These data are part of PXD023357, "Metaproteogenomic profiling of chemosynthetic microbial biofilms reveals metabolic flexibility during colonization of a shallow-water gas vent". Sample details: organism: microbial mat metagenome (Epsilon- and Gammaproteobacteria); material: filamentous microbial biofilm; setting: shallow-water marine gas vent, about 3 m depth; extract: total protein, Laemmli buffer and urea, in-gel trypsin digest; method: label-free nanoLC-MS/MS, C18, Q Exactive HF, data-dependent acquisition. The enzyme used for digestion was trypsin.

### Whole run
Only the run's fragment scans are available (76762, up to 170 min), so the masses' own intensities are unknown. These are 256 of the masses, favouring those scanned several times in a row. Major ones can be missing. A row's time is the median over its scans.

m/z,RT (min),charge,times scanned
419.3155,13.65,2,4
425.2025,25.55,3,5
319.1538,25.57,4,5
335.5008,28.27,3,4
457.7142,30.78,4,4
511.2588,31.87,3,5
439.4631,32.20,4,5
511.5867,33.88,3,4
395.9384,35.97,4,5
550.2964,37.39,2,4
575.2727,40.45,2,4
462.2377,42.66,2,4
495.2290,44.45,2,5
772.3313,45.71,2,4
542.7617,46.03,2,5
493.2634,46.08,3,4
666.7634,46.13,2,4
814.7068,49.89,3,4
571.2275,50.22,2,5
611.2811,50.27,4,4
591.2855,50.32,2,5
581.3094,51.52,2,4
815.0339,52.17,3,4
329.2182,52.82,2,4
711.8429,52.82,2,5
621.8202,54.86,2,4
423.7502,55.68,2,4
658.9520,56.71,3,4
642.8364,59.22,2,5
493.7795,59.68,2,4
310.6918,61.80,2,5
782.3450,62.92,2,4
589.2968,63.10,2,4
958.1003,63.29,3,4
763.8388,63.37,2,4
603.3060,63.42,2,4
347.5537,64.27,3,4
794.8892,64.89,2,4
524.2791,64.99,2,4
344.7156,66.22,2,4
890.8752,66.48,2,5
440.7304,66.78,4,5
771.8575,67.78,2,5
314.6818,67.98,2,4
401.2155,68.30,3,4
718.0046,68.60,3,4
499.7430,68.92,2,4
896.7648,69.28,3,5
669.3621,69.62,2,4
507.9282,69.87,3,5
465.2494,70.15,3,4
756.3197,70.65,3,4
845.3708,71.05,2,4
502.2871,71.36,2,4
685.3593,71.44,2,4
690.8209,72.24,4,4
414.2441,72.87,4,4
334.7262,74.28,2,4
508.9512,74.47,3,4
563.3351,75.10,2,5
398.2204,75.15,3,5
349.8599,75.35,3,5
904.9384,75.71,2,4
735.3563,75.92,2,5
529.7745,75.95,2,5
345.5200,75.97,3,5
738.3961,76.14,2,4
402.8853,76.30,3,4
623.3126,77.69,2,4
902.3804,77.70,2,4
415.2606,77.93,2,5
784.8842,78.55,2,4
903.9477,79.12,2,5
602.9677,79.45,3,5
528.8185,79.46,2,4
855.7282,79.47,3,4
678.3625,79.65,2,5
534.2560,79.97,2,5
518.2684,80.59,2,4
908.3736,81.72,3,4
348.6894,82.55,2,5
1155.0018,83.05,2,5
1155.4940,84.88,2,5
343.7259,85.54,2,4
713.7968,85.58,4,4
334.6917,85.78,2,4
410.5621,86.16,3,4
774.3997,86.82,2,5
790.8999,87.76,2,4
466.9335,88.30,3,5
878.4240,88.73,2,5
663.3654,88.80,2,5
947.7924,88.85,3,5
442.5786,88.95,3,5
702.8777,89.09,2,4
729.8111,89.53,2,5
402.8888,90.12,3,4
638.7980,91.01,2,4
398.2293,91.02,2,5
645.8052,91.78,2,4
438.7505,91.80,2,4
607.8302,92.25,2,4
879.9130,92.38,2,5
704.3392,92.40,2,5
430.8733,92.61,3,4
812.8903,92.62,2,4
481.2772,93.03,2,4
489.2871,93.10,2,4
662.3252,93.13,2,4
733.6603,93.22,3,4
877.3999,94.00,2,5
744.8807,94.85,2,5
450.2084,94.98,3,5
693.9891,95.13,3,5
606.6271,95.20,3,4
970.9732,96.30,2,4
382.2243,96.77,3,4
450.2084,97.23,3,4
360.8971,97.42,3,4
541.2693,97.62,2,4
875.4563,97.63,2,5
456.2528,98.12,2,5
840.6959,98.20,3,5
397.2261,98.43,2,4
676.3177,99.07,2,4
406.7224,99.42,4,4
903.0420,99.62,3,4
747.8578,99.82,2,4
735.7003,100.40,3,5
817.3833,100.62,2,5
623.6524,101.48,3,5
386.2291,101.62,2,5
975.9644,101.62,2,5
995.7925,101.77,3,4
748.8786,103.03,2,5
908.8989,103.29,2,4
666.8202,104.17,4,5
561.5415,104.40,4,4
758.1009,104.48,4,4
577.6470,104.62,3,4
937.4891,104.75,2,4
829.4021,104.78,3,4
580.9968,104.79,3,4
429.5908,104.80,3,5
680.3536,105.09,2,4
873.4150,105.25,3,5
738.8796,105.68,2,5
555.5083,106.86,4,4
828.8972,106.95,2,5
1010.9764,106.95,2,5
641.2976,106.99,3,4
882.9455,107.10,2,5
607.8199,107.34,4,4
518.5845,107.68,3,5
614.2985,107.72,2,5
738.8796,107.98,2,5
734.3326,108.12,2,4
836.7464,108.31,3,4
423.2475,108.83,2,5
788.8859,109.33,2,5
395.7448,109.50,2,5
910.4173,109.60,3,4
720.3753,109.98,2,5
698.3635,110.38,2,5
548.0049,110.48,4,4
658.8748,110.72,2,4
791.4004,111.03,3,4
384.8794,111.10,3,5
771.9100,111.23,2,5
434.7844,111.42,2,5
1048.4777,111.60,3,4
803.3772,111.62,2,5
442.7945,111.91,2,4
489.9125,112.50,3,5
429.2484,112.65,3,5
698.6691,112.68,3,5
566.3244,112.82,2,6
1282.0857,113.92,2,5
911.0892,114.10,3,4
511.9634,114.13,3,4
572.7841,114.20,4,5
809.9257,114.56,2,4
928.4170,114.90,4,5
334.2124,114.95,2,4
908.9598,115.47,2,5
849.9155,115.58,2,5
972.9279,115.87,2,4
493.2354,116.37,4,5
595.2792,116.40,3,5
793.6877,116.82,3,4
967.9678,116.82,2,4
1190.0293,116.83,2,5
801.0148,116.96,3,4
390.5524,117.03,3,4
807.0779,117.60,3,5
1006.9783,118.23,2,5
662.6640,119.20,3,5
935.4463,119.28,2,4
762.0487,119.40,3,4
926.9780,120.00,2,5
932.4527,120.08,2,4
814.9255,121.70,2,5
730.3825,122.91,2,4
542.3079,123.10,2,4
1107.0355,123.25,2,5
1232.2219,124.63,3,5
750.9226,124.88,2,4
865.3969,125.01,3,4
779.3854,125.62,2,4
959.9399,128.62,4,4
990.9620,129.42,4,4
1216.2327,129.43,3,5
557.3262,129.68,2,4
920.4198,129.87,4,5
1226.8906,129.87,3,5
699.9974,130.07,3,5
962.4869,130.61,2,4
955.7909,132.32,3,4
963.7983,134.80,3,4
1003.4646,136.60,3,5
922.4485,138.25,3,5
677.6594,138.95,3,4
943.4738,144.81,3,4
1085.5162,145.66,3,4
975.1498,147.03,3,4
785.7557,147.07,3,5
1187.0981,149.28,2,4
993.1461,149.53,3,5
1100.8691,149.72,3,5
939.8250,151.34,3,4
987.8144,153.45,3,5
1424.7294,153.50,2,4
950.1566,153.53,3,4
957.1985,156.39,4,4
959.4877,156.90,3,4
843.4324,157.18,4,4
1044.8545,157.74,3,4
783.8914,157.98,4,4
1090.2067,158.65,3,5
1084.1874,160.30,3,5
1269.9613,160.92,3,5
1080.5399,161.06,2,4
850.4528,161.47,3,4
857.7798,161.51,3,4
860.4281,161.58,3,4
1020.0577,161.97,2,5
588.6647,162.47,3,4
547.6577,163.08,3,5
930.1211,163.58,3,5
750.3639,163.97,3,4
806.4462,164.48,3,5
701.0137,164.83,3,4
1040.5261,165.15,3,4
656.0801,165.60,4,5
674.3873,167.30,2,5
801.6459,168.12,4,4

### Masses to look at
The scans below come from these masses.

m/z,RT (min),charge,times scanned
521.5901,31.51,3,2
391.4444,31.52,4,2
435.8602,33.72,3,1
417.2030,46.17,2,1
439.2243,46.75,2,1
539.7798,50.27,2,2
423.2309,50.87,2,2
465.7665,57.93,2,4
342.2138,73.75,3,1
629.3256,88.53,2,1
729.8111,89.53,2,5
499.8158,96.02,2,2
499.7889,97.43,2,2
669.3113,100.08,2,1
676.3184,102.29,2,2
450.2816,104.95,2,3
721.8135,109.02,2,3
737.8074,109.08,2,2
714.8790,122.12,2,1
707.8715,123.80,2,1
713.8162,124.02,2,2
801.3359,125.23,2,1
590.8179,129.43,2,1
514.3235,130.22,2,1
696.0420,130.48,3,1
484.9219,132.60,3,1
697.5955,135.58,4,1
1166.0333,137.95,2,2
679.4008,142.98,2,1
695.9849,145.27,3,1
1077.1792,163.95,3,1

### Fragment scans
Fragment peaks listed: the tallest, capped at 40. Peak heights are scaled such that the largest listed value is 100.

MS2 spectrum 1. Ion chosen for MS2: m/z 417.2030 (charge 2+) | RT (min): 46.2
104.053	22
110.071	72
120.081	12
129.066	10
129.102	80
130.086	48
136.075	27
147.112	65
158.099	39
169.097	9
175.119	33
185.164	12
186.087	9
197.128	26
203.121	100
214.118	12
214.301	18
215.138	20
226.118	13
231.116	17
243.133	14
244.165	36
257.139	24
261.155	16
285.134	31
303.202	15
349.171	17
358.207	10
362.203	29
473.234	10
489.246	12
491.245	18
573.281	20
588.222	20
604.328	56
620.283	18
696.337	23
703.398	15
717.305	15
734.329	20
Match: HFMDGVK
Probability correct: 98%
Peaks accounted for: imm(M) 104.053, imm(H) 110.071, imm(F) 120.081, y1-18 129.102, y1-17 130.086, y1 147.112, a2 257.139, b2 285.134, y3 303.202, b5 588.222, y6 696.337

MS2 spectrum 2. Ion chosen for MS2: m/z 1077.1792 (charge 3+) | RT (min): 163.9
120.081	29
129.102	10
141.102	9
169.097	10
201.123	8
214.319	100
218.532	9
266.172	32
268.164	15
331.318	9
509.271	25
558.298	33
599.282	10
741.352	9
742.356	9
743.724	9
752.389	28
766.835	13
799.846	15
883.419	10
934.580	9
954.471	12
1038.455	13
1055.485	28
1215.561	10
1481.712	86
Match: QTDHLEM(ox)IASENFTIPAVMEAMGSVFTNK as its M+2 isotope
Probability correct: 85%
Peaks accounted for: imm(F) 120.081, y1-18 129.102, int PA-28 141.102, int PA 169.097, int PAV 268.164, y4 509.271, int PAVMEA 599.282, y14(2+) 741.352, y7 752.389, b13(2+) 766.835, y8 883.419, y9 954.471, b9-17 1038.455, b9 1055.485, y14 1481.712

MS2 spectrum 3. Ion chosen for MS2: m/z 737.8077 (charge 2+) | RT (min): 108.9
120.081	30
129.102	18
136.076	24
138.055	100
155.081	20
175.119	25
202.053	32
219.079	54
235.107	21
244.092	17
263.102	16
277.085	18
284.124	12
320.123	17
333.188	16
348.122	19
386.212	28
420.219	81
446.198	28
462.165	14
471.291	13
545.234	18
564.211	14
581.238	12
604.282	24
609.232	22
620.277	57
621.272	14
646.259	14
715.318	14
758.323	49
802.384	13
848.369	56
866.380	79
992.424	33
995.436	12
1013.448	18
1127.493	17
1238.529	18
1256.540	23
Match: AM(ox)ENFPMW(diox)SGTR
Probability correct: 45%
Not ruled out: AM(ox)ENFPM(diox)WSGTR 40%
Peaks accounted for under the best match: imm(F) 120.081, b2-64 155.081, y1 175.119, b2 219.079, int EN 244.092, int M(ox)E 277.085, b3-64 284.124, a3 320.123, y3 333.188, b3 348.122, y4 420.219, b4 462.165, b5-64 545.234, a5 581.238, b5 609.232, y5-18 620.277, y7-18 848.369, y7 866.380, y8-18 995.436, y8 1013.448, y9 1127.493, y10-18 1238.529, y10 1256.540

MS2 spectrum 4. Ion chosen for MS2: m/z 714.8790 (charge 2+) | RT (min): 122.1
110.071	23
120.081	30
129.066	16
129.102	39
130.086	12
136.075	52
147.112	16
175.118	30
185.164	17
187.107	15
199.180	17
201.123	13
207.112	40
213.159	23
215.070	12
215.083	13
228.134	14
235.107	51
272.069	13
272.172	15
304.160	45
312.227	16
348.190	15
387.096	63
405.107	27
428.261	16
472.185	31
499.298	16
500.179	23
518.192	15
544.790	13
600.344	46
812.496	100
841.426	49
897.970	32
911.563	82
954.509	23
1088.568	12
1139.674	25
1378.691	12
Match: unassigned

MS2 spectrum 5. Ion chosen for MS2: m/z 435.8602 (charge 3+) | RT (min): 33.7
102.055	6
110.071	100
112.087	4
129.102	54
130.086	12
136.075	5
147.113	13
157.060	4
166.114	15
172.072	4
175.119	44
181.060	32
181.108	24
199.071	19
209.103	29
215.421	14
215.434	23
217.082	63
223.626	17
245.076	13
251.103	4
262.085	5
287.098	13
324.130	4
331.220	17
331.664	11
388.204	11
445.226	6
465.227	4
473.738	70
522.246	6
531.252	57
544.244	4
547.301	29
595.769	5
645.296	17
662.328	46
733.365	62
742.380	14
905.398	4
Match: DEDGNITDDRR
Probability correct: 99%
Peaks accounted for: imm(E) 102.055, imm(R-17) 112.087, y2(2+) 166.114, int GN 172.072, y1 175.119, a2 217.082, y3(2+) 223.626, b2 245.076, int DGN 287.098, y2 331.220, y5(2+) 331.664, y6(2+) 388.204, y7(2+) 445.226, y8-17(2+) 465.227, y8(2+) 473.738, y9-18(2+) 522.246, y9(2+) 531.252, y4-17 544.244, y10(2+) 595.769, y5-17 645.296

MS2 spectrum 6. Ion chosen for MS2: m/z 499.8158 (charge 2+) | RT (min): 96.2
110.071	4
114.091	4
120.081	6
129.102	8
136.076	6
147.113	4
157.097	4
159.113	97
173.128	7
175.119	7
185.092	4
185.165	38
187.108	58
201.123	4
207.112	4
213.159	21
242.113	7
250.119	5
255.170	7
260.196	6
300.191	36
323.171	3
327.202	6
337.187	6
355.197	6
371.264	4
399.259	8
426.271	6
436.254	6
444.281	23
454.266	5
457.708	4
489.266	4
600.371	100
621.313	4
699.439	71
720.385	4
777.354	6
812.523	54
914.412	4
Match: SVIVVGPSLK
Probability correct: 90%
Peaks accounted for: y1-18 129.102, y1 147.113, int VG 157.097, a2 159.113, int SL-28 173.128, int PS 185.092, int VI-28 185.165, b2 187.108, int SL 201.123, int VI 213.159, int GPS 242.113, y2 260.196, b3 300.191, int GPSL 355.197, a4 371.264, b4 399.259, y4-18 426.271, y4 444.281, y6 600.371, y7 699.439, y8 812.523

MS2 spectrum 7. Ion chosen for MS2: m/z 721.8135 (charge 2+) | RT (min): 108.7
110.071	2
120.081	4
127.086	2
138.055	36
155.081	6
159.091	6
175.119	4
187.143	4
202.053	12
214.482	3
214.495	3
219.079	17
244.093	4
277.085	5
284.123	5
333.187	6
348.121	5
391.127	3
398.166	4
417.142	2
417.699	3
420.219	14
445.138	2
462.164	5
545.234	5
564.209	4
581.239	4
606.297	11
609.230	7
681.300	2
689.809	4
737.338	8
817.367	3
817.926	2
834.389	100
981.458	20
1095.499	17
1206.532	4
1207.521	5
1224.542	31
Match: AM(ox)ENFPMWSGTR
Probability correct: 99%
Peaks accounted for: imm(F) 120.081, b2-64 155.081, imm(W) 159.091, y1 175.119, b2 219.079, int EN 244.093, int M(ox)E 277.085, b3-64 284.123, y3 333.187, b3 348.121, int M(ox)EN 391.127, b4-64 398.166, y7(2+) 417.699, y4 420.219, b4-17 445.138, b4 462.164, b5-64 545.234, a5 581.239, y5 606.297, b5 609.230, precursor-64(2+) 689.809, y6 737.338, y7-17 817.367, y7 834.389, y8 981.458, y9 1095.499, y10-18 1206.532, y10-17 1207.521, y10 1224.542

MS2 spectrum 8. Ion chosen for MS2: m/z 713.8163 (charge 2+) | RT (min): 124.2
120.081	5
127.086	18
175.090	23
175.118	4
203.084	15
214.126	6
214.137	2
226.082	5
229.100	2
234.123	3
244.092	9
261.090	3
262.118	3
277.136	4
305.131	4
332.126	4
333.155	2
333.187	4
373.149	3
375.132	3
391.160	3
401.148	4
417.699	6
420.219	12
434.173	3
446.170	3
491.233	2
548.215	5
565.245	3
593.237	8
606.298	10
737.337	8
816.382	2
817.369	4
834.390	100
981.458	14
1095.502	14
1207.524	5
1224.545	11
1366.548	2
Compared with scan 7, the neutral mass is about 15.99 Da lighter. Recurring here: that scan's y4, y5, y6, y7, y7(2+), y8, y9 and y10. Shifted by that mass: that scan's b2 to 203.084, b3 to 332.126, b4 to 446.170, b5 to 593.237.
Match: AMENFPMWSGTR
Probability correct: 99%
Peaks accounted for: imm(F) 120.081, a2 175.090, y1 175.118, b2 203.084, int EN-18 226.082, int PM 229.100, int NF-28 234.123, int EN 244.092, int ME 261.090, int NF 262.118, b3 332.126, y3 333.187, int ENF-18 373.149, int MEN 375.132, int ENF 391.160, y7(2+) 417.699, y4 420.219, b4 446.170, y8(2+) 491.233, a5 565.245, b5 593.237, y5 606.298, y6 737.337, y7-18 816.382, y7-17 817.369, y7 834.390, y8 981.458, y9 1095.502, y10-17 1207.524, y10 1224.545

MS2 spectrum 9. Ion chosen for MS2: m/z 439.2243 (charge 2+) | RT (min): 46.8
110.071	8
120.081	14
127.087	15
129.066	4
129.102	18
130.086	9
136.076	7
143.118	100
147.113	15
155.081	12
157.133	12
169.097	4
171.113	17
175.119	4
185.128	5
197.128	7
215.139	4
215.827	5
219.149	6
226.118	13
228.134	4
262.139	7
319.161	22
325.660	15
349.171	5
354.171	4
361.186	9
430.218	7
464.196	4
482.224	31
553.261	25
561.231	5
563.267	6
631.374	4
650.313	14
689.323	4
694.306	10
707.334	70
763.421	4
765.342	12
Match: GIGPAYGDK
Probability correct: 99%
Peaks accounted for: int GP-28 127.087, y1-18 129.102, y1-17 130.086, imm(Y) 136.076, a2 143.118, y1 147.113, int GP 155.081, int PA 169.097, b2 171.113, int GPA 226.118, b3 228.134, y2 262.139, y3 319.161, y6(2+) 325.660, y7(2+) 354.171, precursor-18(2+) 430.218, y4 482.224, y5 553.261, y6 650.313, y7-18 689.323, y7 707.334
Probable second peptide in the scan: LAMVDSDK, charge 2, m/z 439.72; its peaks: b2 185.128, y3 349.171, y4 464.196, y5 563.267, y6 694.306, y7 765.342

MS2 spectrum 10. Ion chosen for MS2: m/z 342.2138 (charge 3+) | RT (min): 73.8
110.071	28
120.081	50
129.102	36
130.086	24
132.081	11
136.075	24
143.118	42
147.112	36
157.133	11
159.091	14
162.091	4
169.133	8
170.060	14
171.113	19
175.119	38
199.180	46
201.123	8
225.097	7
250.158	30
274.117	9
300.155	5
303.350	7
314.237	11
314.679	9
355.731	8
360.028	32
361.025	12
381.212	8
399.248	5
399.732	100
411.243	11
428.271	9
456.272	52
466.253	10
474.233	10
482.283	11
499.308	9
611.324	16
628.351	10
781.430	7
Match: LLGIEAPRR
Probability correct: 99%
Peaks accounted for: int LG-28 143.118, int LG 171.113, y1 175.119, a2 199.180, y4(2+) 250.158, int GIE 300.155, y5(2+) 314.679, y7(2+) 399.732, y3-17 411.243, y3 428.271, y8(2+) 456.272, y4-17 482.283, y4 499.308, y5-17 611.324, y5 628.351, y7-17 781.430

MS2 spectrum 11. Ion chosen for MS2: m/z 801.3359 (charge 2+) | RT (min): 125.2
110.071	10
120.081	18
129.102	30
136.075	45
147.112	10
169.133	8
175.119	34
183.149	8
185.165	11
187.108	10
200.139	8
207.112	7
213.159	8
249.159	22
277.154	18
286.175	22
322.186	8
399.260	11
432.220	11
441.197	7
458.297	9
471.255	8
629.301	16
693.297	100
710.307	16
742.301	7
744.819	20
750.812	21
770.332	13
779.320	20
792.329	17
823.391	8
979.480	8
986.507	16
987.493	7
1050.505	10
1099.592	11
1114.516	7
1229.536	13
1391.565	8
Match: unassigned

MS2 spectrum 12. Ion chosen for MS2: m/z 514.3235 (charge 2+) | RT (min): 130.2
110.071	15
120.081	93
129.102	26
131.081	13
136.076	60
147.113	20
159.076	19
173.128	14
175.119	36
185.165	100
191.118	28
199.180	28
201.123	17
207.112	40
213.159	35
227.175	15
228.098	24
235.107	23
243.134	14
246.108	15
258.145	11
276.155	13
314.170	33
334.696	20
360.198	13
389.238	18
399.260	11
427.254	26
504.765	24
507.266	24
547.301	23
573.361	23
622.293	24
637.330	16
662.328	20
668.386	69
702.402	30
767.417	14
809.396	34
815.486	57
Match: LVIEALIEK
Probability correct: 95%
Peaks accounted for: y1-18 129.102, y1 147.113, a2 185.165, b2 213.159, y2-18 258.145, y2 276.155, int IEA 314.170, y3 389.238, int IEAL 427.254, y5 573.361, y6 702.402, y7 815.486

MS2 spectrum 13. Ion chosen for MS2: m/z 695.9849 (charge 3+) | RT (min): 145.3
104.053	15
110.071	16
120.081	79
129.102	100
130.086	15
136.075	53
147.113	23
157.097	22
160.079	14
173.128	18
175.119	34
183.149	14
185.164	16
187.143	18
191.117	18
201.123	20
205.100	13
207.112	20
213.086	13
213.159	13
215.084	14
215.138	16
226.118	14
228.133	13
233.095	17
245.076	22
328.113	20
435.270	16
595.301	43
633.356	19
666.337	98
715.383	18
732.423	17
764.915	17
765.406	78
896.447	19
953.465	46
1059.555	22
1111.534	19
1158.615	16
Match: GVEDETLAC(cam)GTGMVAC(cam)FIR
Probability correct: 99%
Peaks accounted for: imm(M) 104.053, imm(F) 120.081, a2 129.102, b2 157.097, y1 175.119, int TL-28 187.143, int TL 215.138, int ED 245.076, y3 435.270, y4 595.301, y5 666.337, y6 765.406, y7 896.447, y8 953.465, y10 1111.534

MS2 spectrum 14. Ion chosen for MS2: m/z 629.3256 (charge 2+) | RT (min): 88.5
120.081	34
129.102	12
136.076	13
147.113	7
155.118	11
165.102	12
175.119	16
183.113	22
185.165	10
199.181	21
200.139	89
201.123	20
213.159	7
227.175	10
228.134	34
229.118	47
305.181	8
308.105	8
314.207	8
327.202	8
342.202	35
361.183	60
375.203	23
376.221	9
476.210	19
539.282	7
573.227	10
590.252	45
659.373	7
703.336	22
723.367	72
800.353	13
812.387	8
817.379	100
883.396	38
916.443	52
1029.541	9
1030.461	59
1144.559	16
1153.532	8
Match: IDIVNINN(deam)GER
Probability correct: 99%
Peaks accounted for: y1 175.119, int IV-28 185.165, int NI-28 200.139, a2 201.123, int IV 213.159, int NI 228.134, b2 229.118, a3 314.207, int IVN 327.202, b3 342.202, y3 361.183, y4 476.210, y5-17 573.227, y5 590.252, y6 703.336, y7-17 800.353, y7 817.379, y8 916.443, y9 1029.541, y10 1144.559

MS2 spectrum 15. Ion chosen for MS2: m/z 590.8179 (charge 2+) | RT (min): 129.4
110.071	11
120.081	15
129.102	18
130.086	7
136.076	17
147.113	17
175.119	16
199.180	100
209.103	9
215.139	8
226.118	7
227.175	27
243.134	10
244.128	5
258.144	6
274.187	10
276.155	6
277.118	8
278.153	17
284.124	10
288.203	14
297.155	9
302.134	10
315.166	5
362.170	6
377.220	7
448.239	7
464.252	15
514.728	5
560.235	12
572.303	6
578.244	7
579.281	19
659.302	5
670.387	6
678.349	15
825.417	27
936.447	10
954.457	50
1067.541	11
Match: IIEFVDSVMK
Probability correct: 99%
Peaks accounted for: imm(F) 120.081, y1-18 129.102, y1-17 130.086, y1 147.113, a2 199.180, int IE-28 215.139, b2 227.175, int IE 243.134, int EF 277.118, y2 278.153, int VDS-18 284.124, int VDS 302.134, int FVD 362.170, y3 377.220, y4 464.252, y5 579.281, y6 678.349, y7 825.417, y8-18 936.447, y8 954.457, y9 1067.541

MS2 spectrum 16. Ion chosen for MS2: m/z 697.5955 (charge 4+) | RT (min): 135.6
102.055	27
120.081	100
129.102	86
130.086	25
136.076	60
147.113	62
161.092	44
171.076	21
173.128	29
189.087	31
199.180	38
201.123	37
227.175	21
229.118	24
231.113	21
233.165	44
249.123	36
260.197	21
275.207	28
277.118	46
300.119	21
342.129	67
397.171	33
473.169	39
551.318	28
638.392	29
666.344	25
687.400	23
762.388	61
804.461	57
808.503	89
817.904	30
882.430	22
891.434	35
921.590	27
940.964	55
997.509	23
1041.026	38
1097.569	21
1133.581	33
Match: TSEFELSIVEEPNKEEFLDFEKK
Probability correct: 99%
Peaks accounted for: imm(E) 102.055, imm(F) 120.081, y1-18 129.102, y1-17 130.086, y1 147.113, a2 161.092, b2-18 171.076, int LS-28 173.128, b2 189.087, int LS 201.123, int VE 229.118, int EF-28 249.123, y2 275.207, int EF 277.118, b3-18 300.119, y4 551.318, y5 666.344, y12(2+) 762.388, y13-18(2+) 817.904, y14-18(2+) 882.430, y14(2+) 891.434, y15(2+) 940.964, y16(2+) 997.509, y17(2+) 1041.026, y18(2+) 1097.569

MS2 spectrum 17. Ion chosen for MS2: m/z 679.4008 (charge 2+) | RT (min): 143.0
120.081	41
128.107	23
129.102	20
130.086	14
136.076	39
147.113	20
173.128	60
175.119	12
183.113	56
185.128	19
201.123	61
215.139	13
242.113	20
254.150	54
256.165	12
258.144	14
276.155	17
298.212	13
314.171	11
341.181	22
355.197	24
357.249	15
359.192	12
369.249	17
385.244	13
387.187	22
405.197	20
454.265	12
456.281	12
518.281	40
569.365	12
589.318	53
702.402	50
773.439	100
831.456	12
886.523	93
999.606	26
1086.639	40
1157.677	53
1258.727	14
Match: KETLALIAEIEK
Probability correct: 80%
Not ruled out: KETLALIAIEEK 20%
Peaks accounted for under the best match: y1-18 129.102, y1-17 130.086, y1 147.113, b2 258.144, y2 276.155, int LAL 298.212, int IAE 314.171, b3-18 341.181, b3 359.192, int ALIA 369.249, b7(2+) 385.244, b4-18 454.265, y4 518.281, y5 589.318, y6 702.402, y8 886.523, y9 999.606

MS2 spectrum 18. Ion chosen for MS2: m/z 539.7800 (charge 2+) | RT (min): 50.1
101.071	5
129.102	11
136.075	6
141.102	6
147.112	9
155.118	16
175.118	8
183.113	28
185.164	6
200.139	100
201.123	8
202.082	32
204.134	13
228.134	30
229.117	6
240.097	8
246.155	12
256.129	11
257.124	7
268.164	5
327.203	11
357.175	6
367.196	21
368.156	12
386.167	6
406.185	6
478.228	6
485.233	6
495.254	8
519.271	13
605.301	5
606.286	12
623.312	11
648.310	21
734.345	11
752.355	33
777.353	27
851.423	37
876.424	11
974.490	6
Match: NLVEQQYGK
Probability correct: 99%
Peaks accounted for: imm(Q) 101.071, y1-18 129.102, imm(Y) 136.075, y1 147.112, a2 200.139, int VE-28 201.123, y2 204.134, b2 228.134, int VE 229.117, int QQ 257.124, b3 327.203, int VEQ 357.175, y3 367.196, int EQQ-18 368.156, int EQQ 386.167, y4-17 478.228, int VEQQ 485.233, y4 495.254, y5-17 606.286, y5 623.312, y6-18 734.345, y6 752.355, y7 851.423
Probable second peptide in the scan: SNVEELC(cam)AR, charge 2, m/z 539.25; its peaks: y1 175.118, b2 202.082, y2 246.155, y3 406.185, y4 519.271, y5 648.310, y6 777.353, y7 876.424

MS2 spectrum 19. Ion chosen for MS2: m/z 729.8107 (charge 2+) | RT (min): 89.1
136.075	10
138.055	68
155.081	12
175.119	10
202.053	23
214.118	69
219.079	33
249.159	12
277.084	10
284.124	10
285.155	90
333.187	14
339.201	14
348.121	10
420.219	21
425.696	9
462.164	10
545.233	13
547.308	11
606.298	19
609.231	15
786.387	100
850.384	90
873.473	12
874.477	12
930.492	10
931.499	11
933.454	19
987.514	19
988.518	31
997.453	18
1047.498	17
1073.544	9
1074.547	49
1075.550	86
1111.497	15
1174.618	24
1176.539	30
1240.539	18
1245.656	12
Against scan 7, this peptide measures about 15.99 Da heavier. Recurring here: that scan's b2, b3, b4, b5, y1, y3, y4 and y5. Shifted by that mass, divided by the ion's charge: that scan's y7 to 850.384, y7(2+) to 425.696, y8 to 997.453, y9 to 1111.497, y10 to 1240.539.
Match: AM(ox)ENFPM(ox)WSGTR
Probability correct: 99%
Peaks accounted for: b2-64 155.081, y1 175.119, b2 219.079, b3-64 284.124, y3 333.187, b3 348.121, y4 420.219, y7(2+) 425.696, b4 462.164, b5-64 545.233, y5 606.298, b5 609.231, y7-64 786.387, y7 850.384, y8-64 933.454, y8 997.453, y9-64 1047.498, y9 1111.497, y10-64 1176.539, y10 1240.539

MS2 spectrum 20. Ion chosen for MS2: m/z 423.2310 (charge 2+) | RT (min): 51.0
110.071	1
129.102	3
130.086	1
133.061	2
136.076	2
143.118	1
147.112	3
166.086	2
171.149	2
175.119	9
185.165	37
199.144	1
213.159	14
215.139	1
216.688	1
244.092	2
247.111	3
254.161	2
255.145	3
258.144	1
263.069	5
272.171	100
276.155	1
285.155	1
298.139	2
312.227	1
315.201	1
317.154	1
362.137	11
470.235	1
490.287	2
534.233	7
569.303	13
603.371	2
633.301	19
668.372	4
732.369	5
Match: LVVM(ox)DPR
Probability correct: 50%
Not ruled out: IVVM(ox)DPR 50%
Peaks accounted for under the best match: int VV-28 171.149, y1 175.119, a2 185.165, int VV 199.144, b2 213.159, int VM(ox) 247.111, y2-18 254.161, y2-17 255.145, int M(ox)D 263.069, y2 272.171, y5-64(2+) 285.155, b3 312.227, y5(2+) 317.154, int VM(ox)D 362.137, y4-64 470.235, y4 534.233, y5-64 569.303, y5 633.301, y6-64 668.372, y6 732.369

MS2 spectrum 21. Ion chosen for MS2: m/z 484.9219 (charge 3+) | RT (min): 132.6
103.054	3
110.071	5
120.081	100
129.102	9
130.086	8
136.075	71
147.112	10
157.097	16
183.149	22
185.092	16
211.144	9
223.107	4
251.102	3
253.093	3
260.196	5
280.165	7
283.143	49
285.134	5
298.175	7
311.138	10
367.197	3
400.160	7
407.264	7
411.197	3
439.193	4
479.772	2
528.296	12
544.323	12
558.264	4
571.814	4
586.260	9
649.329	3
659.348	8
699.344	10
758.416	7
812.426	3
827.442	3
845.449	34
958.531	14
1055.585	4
Match: FYSPLSVDHFLK
Probability correct: 99%
Peaks accounted for: imm(H) 110.071, imm(F) 120.081, y1-18 129.102, y1-17 130.086, imm(Y) 136.075, y1 147.112, int SP-28 157.097, int PL-28 183.149, int SP 185.092, int PL 211.144, int YS-28 223.107, int YS 251.102, int DH 253.093, y2 260.196, int SPL-18 280.165, a2 283.143, int HF 285.134, int SPL 298.175, b2 311.138, int DHF 400.160, y3 407.264, int SVDH 439.193, y8(2+) 479.772, y9(2+) 528.296, y4 544.323, y10(2+) 571.814, int PLSVDH 649.329, y5 659.348, y6 758.416, y7-18 827.442, y7 845.449, y8 958.531, y9 1055.585

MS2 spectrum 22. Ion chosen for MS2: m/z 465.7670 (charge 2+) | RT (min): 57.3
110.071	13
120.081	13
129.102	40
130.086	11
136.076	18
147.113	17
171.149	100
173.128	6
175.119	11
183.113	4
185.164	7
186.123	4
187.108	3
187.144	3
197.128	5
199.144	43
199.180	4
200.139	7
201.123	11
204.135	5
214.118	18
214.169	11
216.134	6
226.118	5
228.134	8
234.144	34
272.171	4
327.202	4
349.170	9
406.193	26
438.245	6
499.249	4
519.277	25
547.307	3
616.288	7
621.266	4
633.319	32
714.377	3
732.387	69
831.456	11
Match: VVVNIGDSK
Probability correct: 99%
Peaks accounted for: y1-18 129.102, y1-17 130.086, y1 147.113, a2 171.149, int VN-28 186.123, b2 199.144, int NI-28 200.139, int VN 214.118, y2-18 216.134, int NI 228.134, y2 234.144, int VNI 327.202, y3 349.170, y4 406.193, y5 519.277, y6-17 616.288, y6 633.319, y7-18 714.377, y7 732.387, y8 831.456

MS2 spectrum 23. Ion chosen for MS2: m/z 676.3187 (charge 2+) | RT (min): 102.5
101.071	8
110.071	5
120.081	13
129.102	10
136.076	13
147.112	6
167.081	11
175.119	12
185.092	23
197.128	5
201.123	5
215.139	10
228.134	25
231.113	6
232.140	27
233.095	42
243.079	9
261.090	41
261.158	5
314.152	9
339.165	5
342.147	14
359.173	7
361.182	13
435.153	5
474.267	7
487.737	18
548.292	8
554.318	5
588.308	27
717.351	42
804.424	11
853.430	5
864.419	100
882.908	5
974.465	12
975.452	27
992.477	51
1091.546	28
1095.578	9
Match: unidentified

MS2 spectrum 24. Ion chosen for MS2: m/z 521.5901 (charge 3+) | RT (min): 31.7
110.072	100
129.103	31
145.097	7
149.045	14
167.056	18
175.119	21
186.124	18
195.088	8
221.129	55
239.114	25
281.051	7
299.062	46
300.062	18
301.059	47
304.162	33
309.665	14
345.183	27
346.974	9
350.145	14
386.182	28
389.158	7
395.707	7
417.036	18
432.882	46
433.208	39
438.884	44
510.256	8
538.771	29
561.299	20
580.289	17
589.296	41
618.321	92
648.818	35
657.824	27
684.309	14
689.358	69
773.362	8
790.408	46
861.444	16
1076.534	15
Match: TFHTGGTATAGKEER
Probability correct: 99%
Peaks accounted for: imm(H) 110.072, y1 175.119, int GK 186.124, a2 221.129, int HT 239.114, y2 304.162, y5(2+) 309.665, y6(2+) 345.183, b3 386.182, y7(2+) 395.707, y3 433.208, y13(3+) 438.884, y10(2+) 510.256, y11(2+) 538.771, y4 561.299, y12-18(2+) 580.289, y12(2+) 589.296, y5 618.321, y13-18(2+) 648.818, y13(2+) 657.824, b7-18 684.309, y6 689.358, b8 773.362, y7 790.408, y8 861.444, y11 1076.534

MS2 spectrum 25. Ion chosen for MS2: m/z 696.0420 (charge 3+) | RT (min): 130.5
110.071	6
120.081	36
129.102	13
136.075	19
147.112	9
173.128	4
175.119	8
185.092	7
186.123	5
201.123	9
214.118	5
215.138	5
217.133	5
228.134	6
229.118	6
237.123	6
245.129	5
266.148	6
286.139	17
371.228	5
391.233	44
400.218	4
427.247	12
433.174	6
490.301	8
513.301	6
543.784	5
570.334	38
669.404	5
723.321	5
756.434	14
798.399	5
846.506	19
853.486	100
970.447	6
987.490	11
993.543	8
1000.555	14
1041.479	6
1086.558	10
Match: GDKVIC(cam)SINVFPSVPQAVR
Probability correct: 99%
Peaks accounted for: imm(F) 120.081, int SI-28 173.128, y1 175.119, int PS 185.092, int NV-28 186.123, int SI 201.123, int NV 214.118, int FP-28 217.133, int IN 228.134, int FP 245.129, b4 400.218, y8(2+) 427.247, b5 513.301, b10(2+) 543.784, y5 570.334, y6 669.404, y7 756.434, y8 853.486, b9 987.490, y9 1000.555, b10 1086.558
Probable second peptide in the scan: IGDLM(ox)GTVVVPFK, charge 2, m/z 696.38; its peaks: y1 147.112, b3 286.139, y3 391.233, y4 490.301, y8 846.506, y9 993.543

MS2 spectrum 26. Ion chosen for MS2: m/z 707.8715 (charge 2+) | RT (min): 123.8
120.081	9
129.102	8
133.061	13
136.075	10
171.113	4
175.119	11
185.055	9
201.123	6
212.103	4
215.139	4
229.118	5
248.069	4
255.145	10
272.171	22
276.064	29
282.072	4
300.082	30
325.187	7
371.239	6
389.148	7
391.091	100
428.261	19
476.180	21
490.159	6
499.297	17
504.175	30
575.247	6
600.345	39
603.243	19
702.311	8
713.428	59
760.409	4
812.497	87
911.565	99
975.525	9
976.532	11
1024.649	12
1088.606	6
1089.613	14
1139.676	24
Match: DC(cam)DIVVITAGVPR
Probability correct: 99%
Peaks accounted for: y1 175.119, int DI-28 201.123, int IT 215.139, int DI 229.118, a2 248.069, y2-17 255.145, y2 272.171, b2 276.064, int AGVP 325.187, y3 371.239, int C(cam)DI 389.148, b3 391.091, y4 428.261, a4 476.180, y5 499.297, b4 504.175, a5 575.247, y6 600.345, b5 603.243, b6 702.311, y7 713.428, y8 812.497, y9 911.565, y10 1024.649, y11 1139.676

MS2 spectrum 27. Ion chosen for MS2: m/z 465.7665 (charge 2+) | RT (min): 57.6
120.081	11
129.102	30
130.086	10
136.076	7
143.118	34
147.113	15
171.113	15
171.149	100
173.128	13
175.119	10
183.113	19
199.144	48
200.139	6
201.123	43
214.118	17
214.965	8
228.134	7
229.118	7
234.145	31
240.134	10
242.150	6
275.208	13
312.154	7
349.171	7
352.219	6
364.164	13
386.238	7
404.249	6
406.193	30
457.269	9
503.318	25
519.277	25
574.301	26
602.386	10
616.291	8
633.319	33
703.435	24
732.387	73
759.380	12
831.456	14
Same precursor as scan 22 and at about the same time. Recurring here: scan 22's y1, y2, y3, y4, y5, y6, y7 and y8.
Match: VVVNIGDSK
Probability correct: 99%
Peaks accounted for: y1-18 129.102, y1-17 130.086, y1 147.113, a2 171.149, b2 199.144, int NI-28 200.139, int VN 214.118, int NI 228.134, y2 234.145, y3 349.171, y4 406.193, y5 519.277, y6-17 616.291, y6 633.319, y7 732.387, y8 831.456
Probable second peptide in the scan: GIANPIGC(cam)K, charge 2, m/z 465.25; its peaks: b2 171.113, b3 242.150, y3 364.164, y5 574.301, y7 759.380

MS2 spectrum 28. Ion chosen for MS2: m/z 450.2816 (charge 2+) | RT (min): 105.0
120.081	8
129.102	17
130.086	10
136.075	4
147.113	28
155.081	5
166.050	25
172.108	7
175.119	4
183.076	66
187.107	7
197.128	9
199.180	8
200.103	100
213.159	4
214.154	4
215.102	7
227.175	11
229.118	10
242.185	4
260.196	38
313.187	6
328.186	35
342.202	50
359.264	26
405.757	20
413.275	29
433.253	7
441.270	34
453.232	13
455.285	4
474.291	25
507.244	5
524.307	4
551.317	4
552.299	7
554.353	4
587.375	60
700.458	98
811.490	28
Match: AQILDVIK
Probability correct: 95%
Peaks accounted for: y1-18 129.102, y1-17 130.086, y1 147.113, a2 172.108, b2-17 183.076, int DV-28 187.107, int IL-28 199.180, b2 200.103, int VI 213.159, int DV 215.102, int IL 227.175, int LD 229.118, y2-18 242.185, y2 260.196, b3 313.187, int LDV 328.186, int ILD 342.202, y3 359.264, y7-18(2+) 405.757, int ILDV 441.270, y4 474.291, y5 587.375, y6 700.458, y7-17 811.490

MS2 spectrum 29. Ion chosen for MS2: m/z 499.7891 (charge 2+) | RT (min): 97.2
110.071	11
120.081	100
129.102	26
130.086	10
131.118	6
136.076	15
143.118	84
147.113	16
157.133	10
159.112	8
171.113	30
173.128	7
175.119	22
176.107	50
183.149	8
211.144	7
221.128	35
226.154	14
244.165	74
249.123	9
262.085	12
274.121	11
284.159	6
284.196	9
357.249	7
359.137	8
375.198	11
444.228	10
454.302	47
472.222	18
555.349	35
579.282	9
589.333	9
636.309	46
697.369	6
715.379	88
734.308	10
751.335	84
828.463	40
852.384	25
Match: GLIC(cam)TPLPK
Probability correct: 99%
Peaks accounted for: y1-18 129.102, y1-17 130.086, a2 143.118, y1 147.113, b2 171.113, int PL-28 183.149, int PL 211.144, y2-18 226.154, y2 244.165, int C(cam)T 262.085, int IC(cam) 274.121, b3 284.196, y3 357.249, int C(cam)TP 359.137, b4 444.228, y4 454.302, int IC(cam)TP 472.222, y5 555.349, y6-18 697.369, y6 715.379, y7 828.463

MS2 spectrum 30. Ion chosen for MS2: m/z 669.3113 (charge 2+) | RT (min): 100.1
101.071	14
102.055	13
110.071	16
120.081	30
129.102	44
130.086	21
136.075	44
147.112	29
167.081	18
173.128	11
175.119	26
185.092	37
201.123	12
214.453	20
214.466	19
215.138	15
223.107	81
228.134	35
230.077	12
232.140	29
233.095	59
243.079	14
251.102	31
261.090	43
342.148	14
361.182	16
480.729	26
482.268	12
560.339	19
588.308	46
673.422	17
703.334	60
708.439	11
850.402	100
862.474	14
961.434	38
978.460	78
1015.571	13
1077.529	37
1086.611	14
Match: EMVQFDNLEGR
Probability correct: 99%
Peaks accounted for: imm(Q) 101.071, a1 102.055, imm(F) 120.081, y1 175.119, int VQ 228.134, int DN 230.077, y2 232.140, a2 233.095, b2-18 243.079, b2 261.090, b3-18 342.148, y3 361.182, y8-18(2+) 480.729, y5 588.308, y6 703.334, y7 850.402, y8-17 961.434, y8 978.460, y9 1077.529

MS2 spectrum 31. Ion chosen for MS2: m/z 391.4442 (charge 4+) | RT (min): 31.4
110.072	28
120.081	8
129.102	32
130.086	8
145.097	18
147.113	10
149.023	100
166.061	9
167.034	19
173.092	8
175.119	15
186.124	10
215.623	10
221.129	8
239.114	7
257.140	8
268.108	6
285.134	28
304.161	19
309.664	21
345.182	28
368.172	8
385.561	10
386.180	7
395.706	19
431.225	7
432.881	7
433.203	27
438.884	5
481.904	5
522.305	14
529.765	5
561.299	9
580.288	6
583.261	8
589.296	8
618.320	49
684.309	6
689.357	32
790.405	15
Same neutral mass as scan 24, at another charge and at about the same time. The peaks in common include that scan's y5, y5(2+), y6, y6(2+), y7, y7(2+), y12(2+) and y13(3+).
Match: TFHTGGTATAGKEER
Probability correct: 99%
Peaks accounted for: imm(H) 110.072, imm(F) 120.081, int TA-28 145.097, int TA 173.092, y1 175.119, int GK 186.124, a2 221.129, int HT 239.114, int FH-28 257.140, int FH 285.134, y2 304.161, y5(2+) 309.664, y6(2+) 345.182, b3-18 368.172, b3 386.180, y7(2+) 395.706, y8(2+) 431.225, y3 433.203, y13(3+) 438.884, y11-18(2+) 529.765, y4 561.299, y12-18(2+) 580.288, b6-18 583.261, y12(2+) 589.296, y5 618.320, b7-18 684.309, y6 689.357, y7 790.405

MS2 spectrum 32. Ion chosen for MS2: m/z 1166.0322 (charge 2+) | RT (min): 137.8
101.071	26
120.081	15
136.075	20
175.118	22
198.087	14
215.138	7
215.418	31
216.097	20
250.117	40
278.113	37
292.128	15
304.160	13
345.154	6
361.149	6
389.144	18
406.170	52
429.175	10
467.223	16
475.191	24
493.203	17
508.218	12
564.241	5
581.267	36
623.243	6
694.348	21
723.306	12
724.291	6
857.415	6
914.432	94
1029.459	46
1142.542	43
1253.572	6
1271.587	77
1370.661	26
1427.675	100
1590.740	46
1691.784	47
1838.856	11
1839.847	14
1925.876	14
Match: NYQSFTYGVELDGYINYER
Probability correct: 99%
Peaks accounted for: imm(Q) 101.071, imm(F) 120.081, imm(Y) 136.075, y1 175.118, int QS-18 198.087, int QS 216.097, a2 250.117, b2 278.113, int YQ 292.128, y2 304.160, b3-17 389.144, b3 406.170, y3 467.223, b4-18 475.191, b4 493.203, y4-17 564.241, y4 581.267, b5-17 623.243, y5 694.348, b6-18 723.306, b6-17 724.291, y6 857.415, y7 914.432, y8 1029.459, y9 1142.542, y10-18 1253.572, y10 1271.587, y11 1370.661, y12 1427.675, y13 1590.740, y14 1691.784, y15 1838.856, y15 isotope 1839.847, y16 1925.876

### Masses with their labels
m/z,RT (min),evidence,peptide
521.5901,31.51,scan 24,TFHTGGTATAGKEER
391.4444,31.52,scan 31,TFHTGGTATAGKEER
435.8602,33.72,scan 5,DEDGNITDDRR
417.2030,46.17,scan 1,HFMDGVK
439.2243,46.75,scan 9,GIGPAYGDK
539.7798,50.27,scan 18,NLVEQQYGK
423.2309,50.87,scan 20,LVVM(ox)DPR (I or L uncertain)
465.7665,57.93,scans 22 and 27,VVVNIGDSK
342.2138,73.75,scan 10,LLGIEAPRR
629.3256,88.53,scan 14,IDIVNINN(deam)GER
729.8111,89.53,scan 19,AM(ox)ENFPM(ox)WSGTR
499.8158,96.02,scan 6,SVIVVGPSLK
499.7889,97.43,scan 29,GLIC(cam)TPLPK
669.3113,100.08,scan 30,EMVQFDNLEGR
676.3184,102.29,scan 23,unlabelled
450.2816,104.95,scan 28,AQILDVIK
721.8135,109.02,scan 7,AM(ox)ENFPMWSGTR
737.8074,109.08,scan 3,AM(ox)ENFPMW(diox)SGTR (site uncertain)
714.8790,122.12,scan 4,unlabelled
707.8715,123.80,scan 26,DC(cam)DIVVITAGVPR
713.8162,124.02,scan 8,AMENFPMWSGTR
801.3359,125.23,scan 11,unlabelled
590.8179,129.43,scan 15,IIEFVDSVMK
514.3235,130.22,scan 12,LVIEALIEK
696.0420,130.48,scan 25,GDKVIC(cam)SINVFPSVPQAVR
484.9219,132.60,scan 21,FYSPLSVDHFLK
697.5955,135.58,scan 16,TSEFELSIVEEPNKEEFLDFEKK
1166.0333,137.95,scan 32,NYQSFTYGVELDGYINYER
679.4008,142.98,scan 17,KETLALIAEIEK (uncertain)
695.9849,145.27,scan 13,GVEDETLAC(cam)GTGMVAC(cam)FIR
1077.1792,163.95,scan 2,QTDHLEM(ox)IASENFTIPAVMEAMGSVFTNK as its M+2 isotope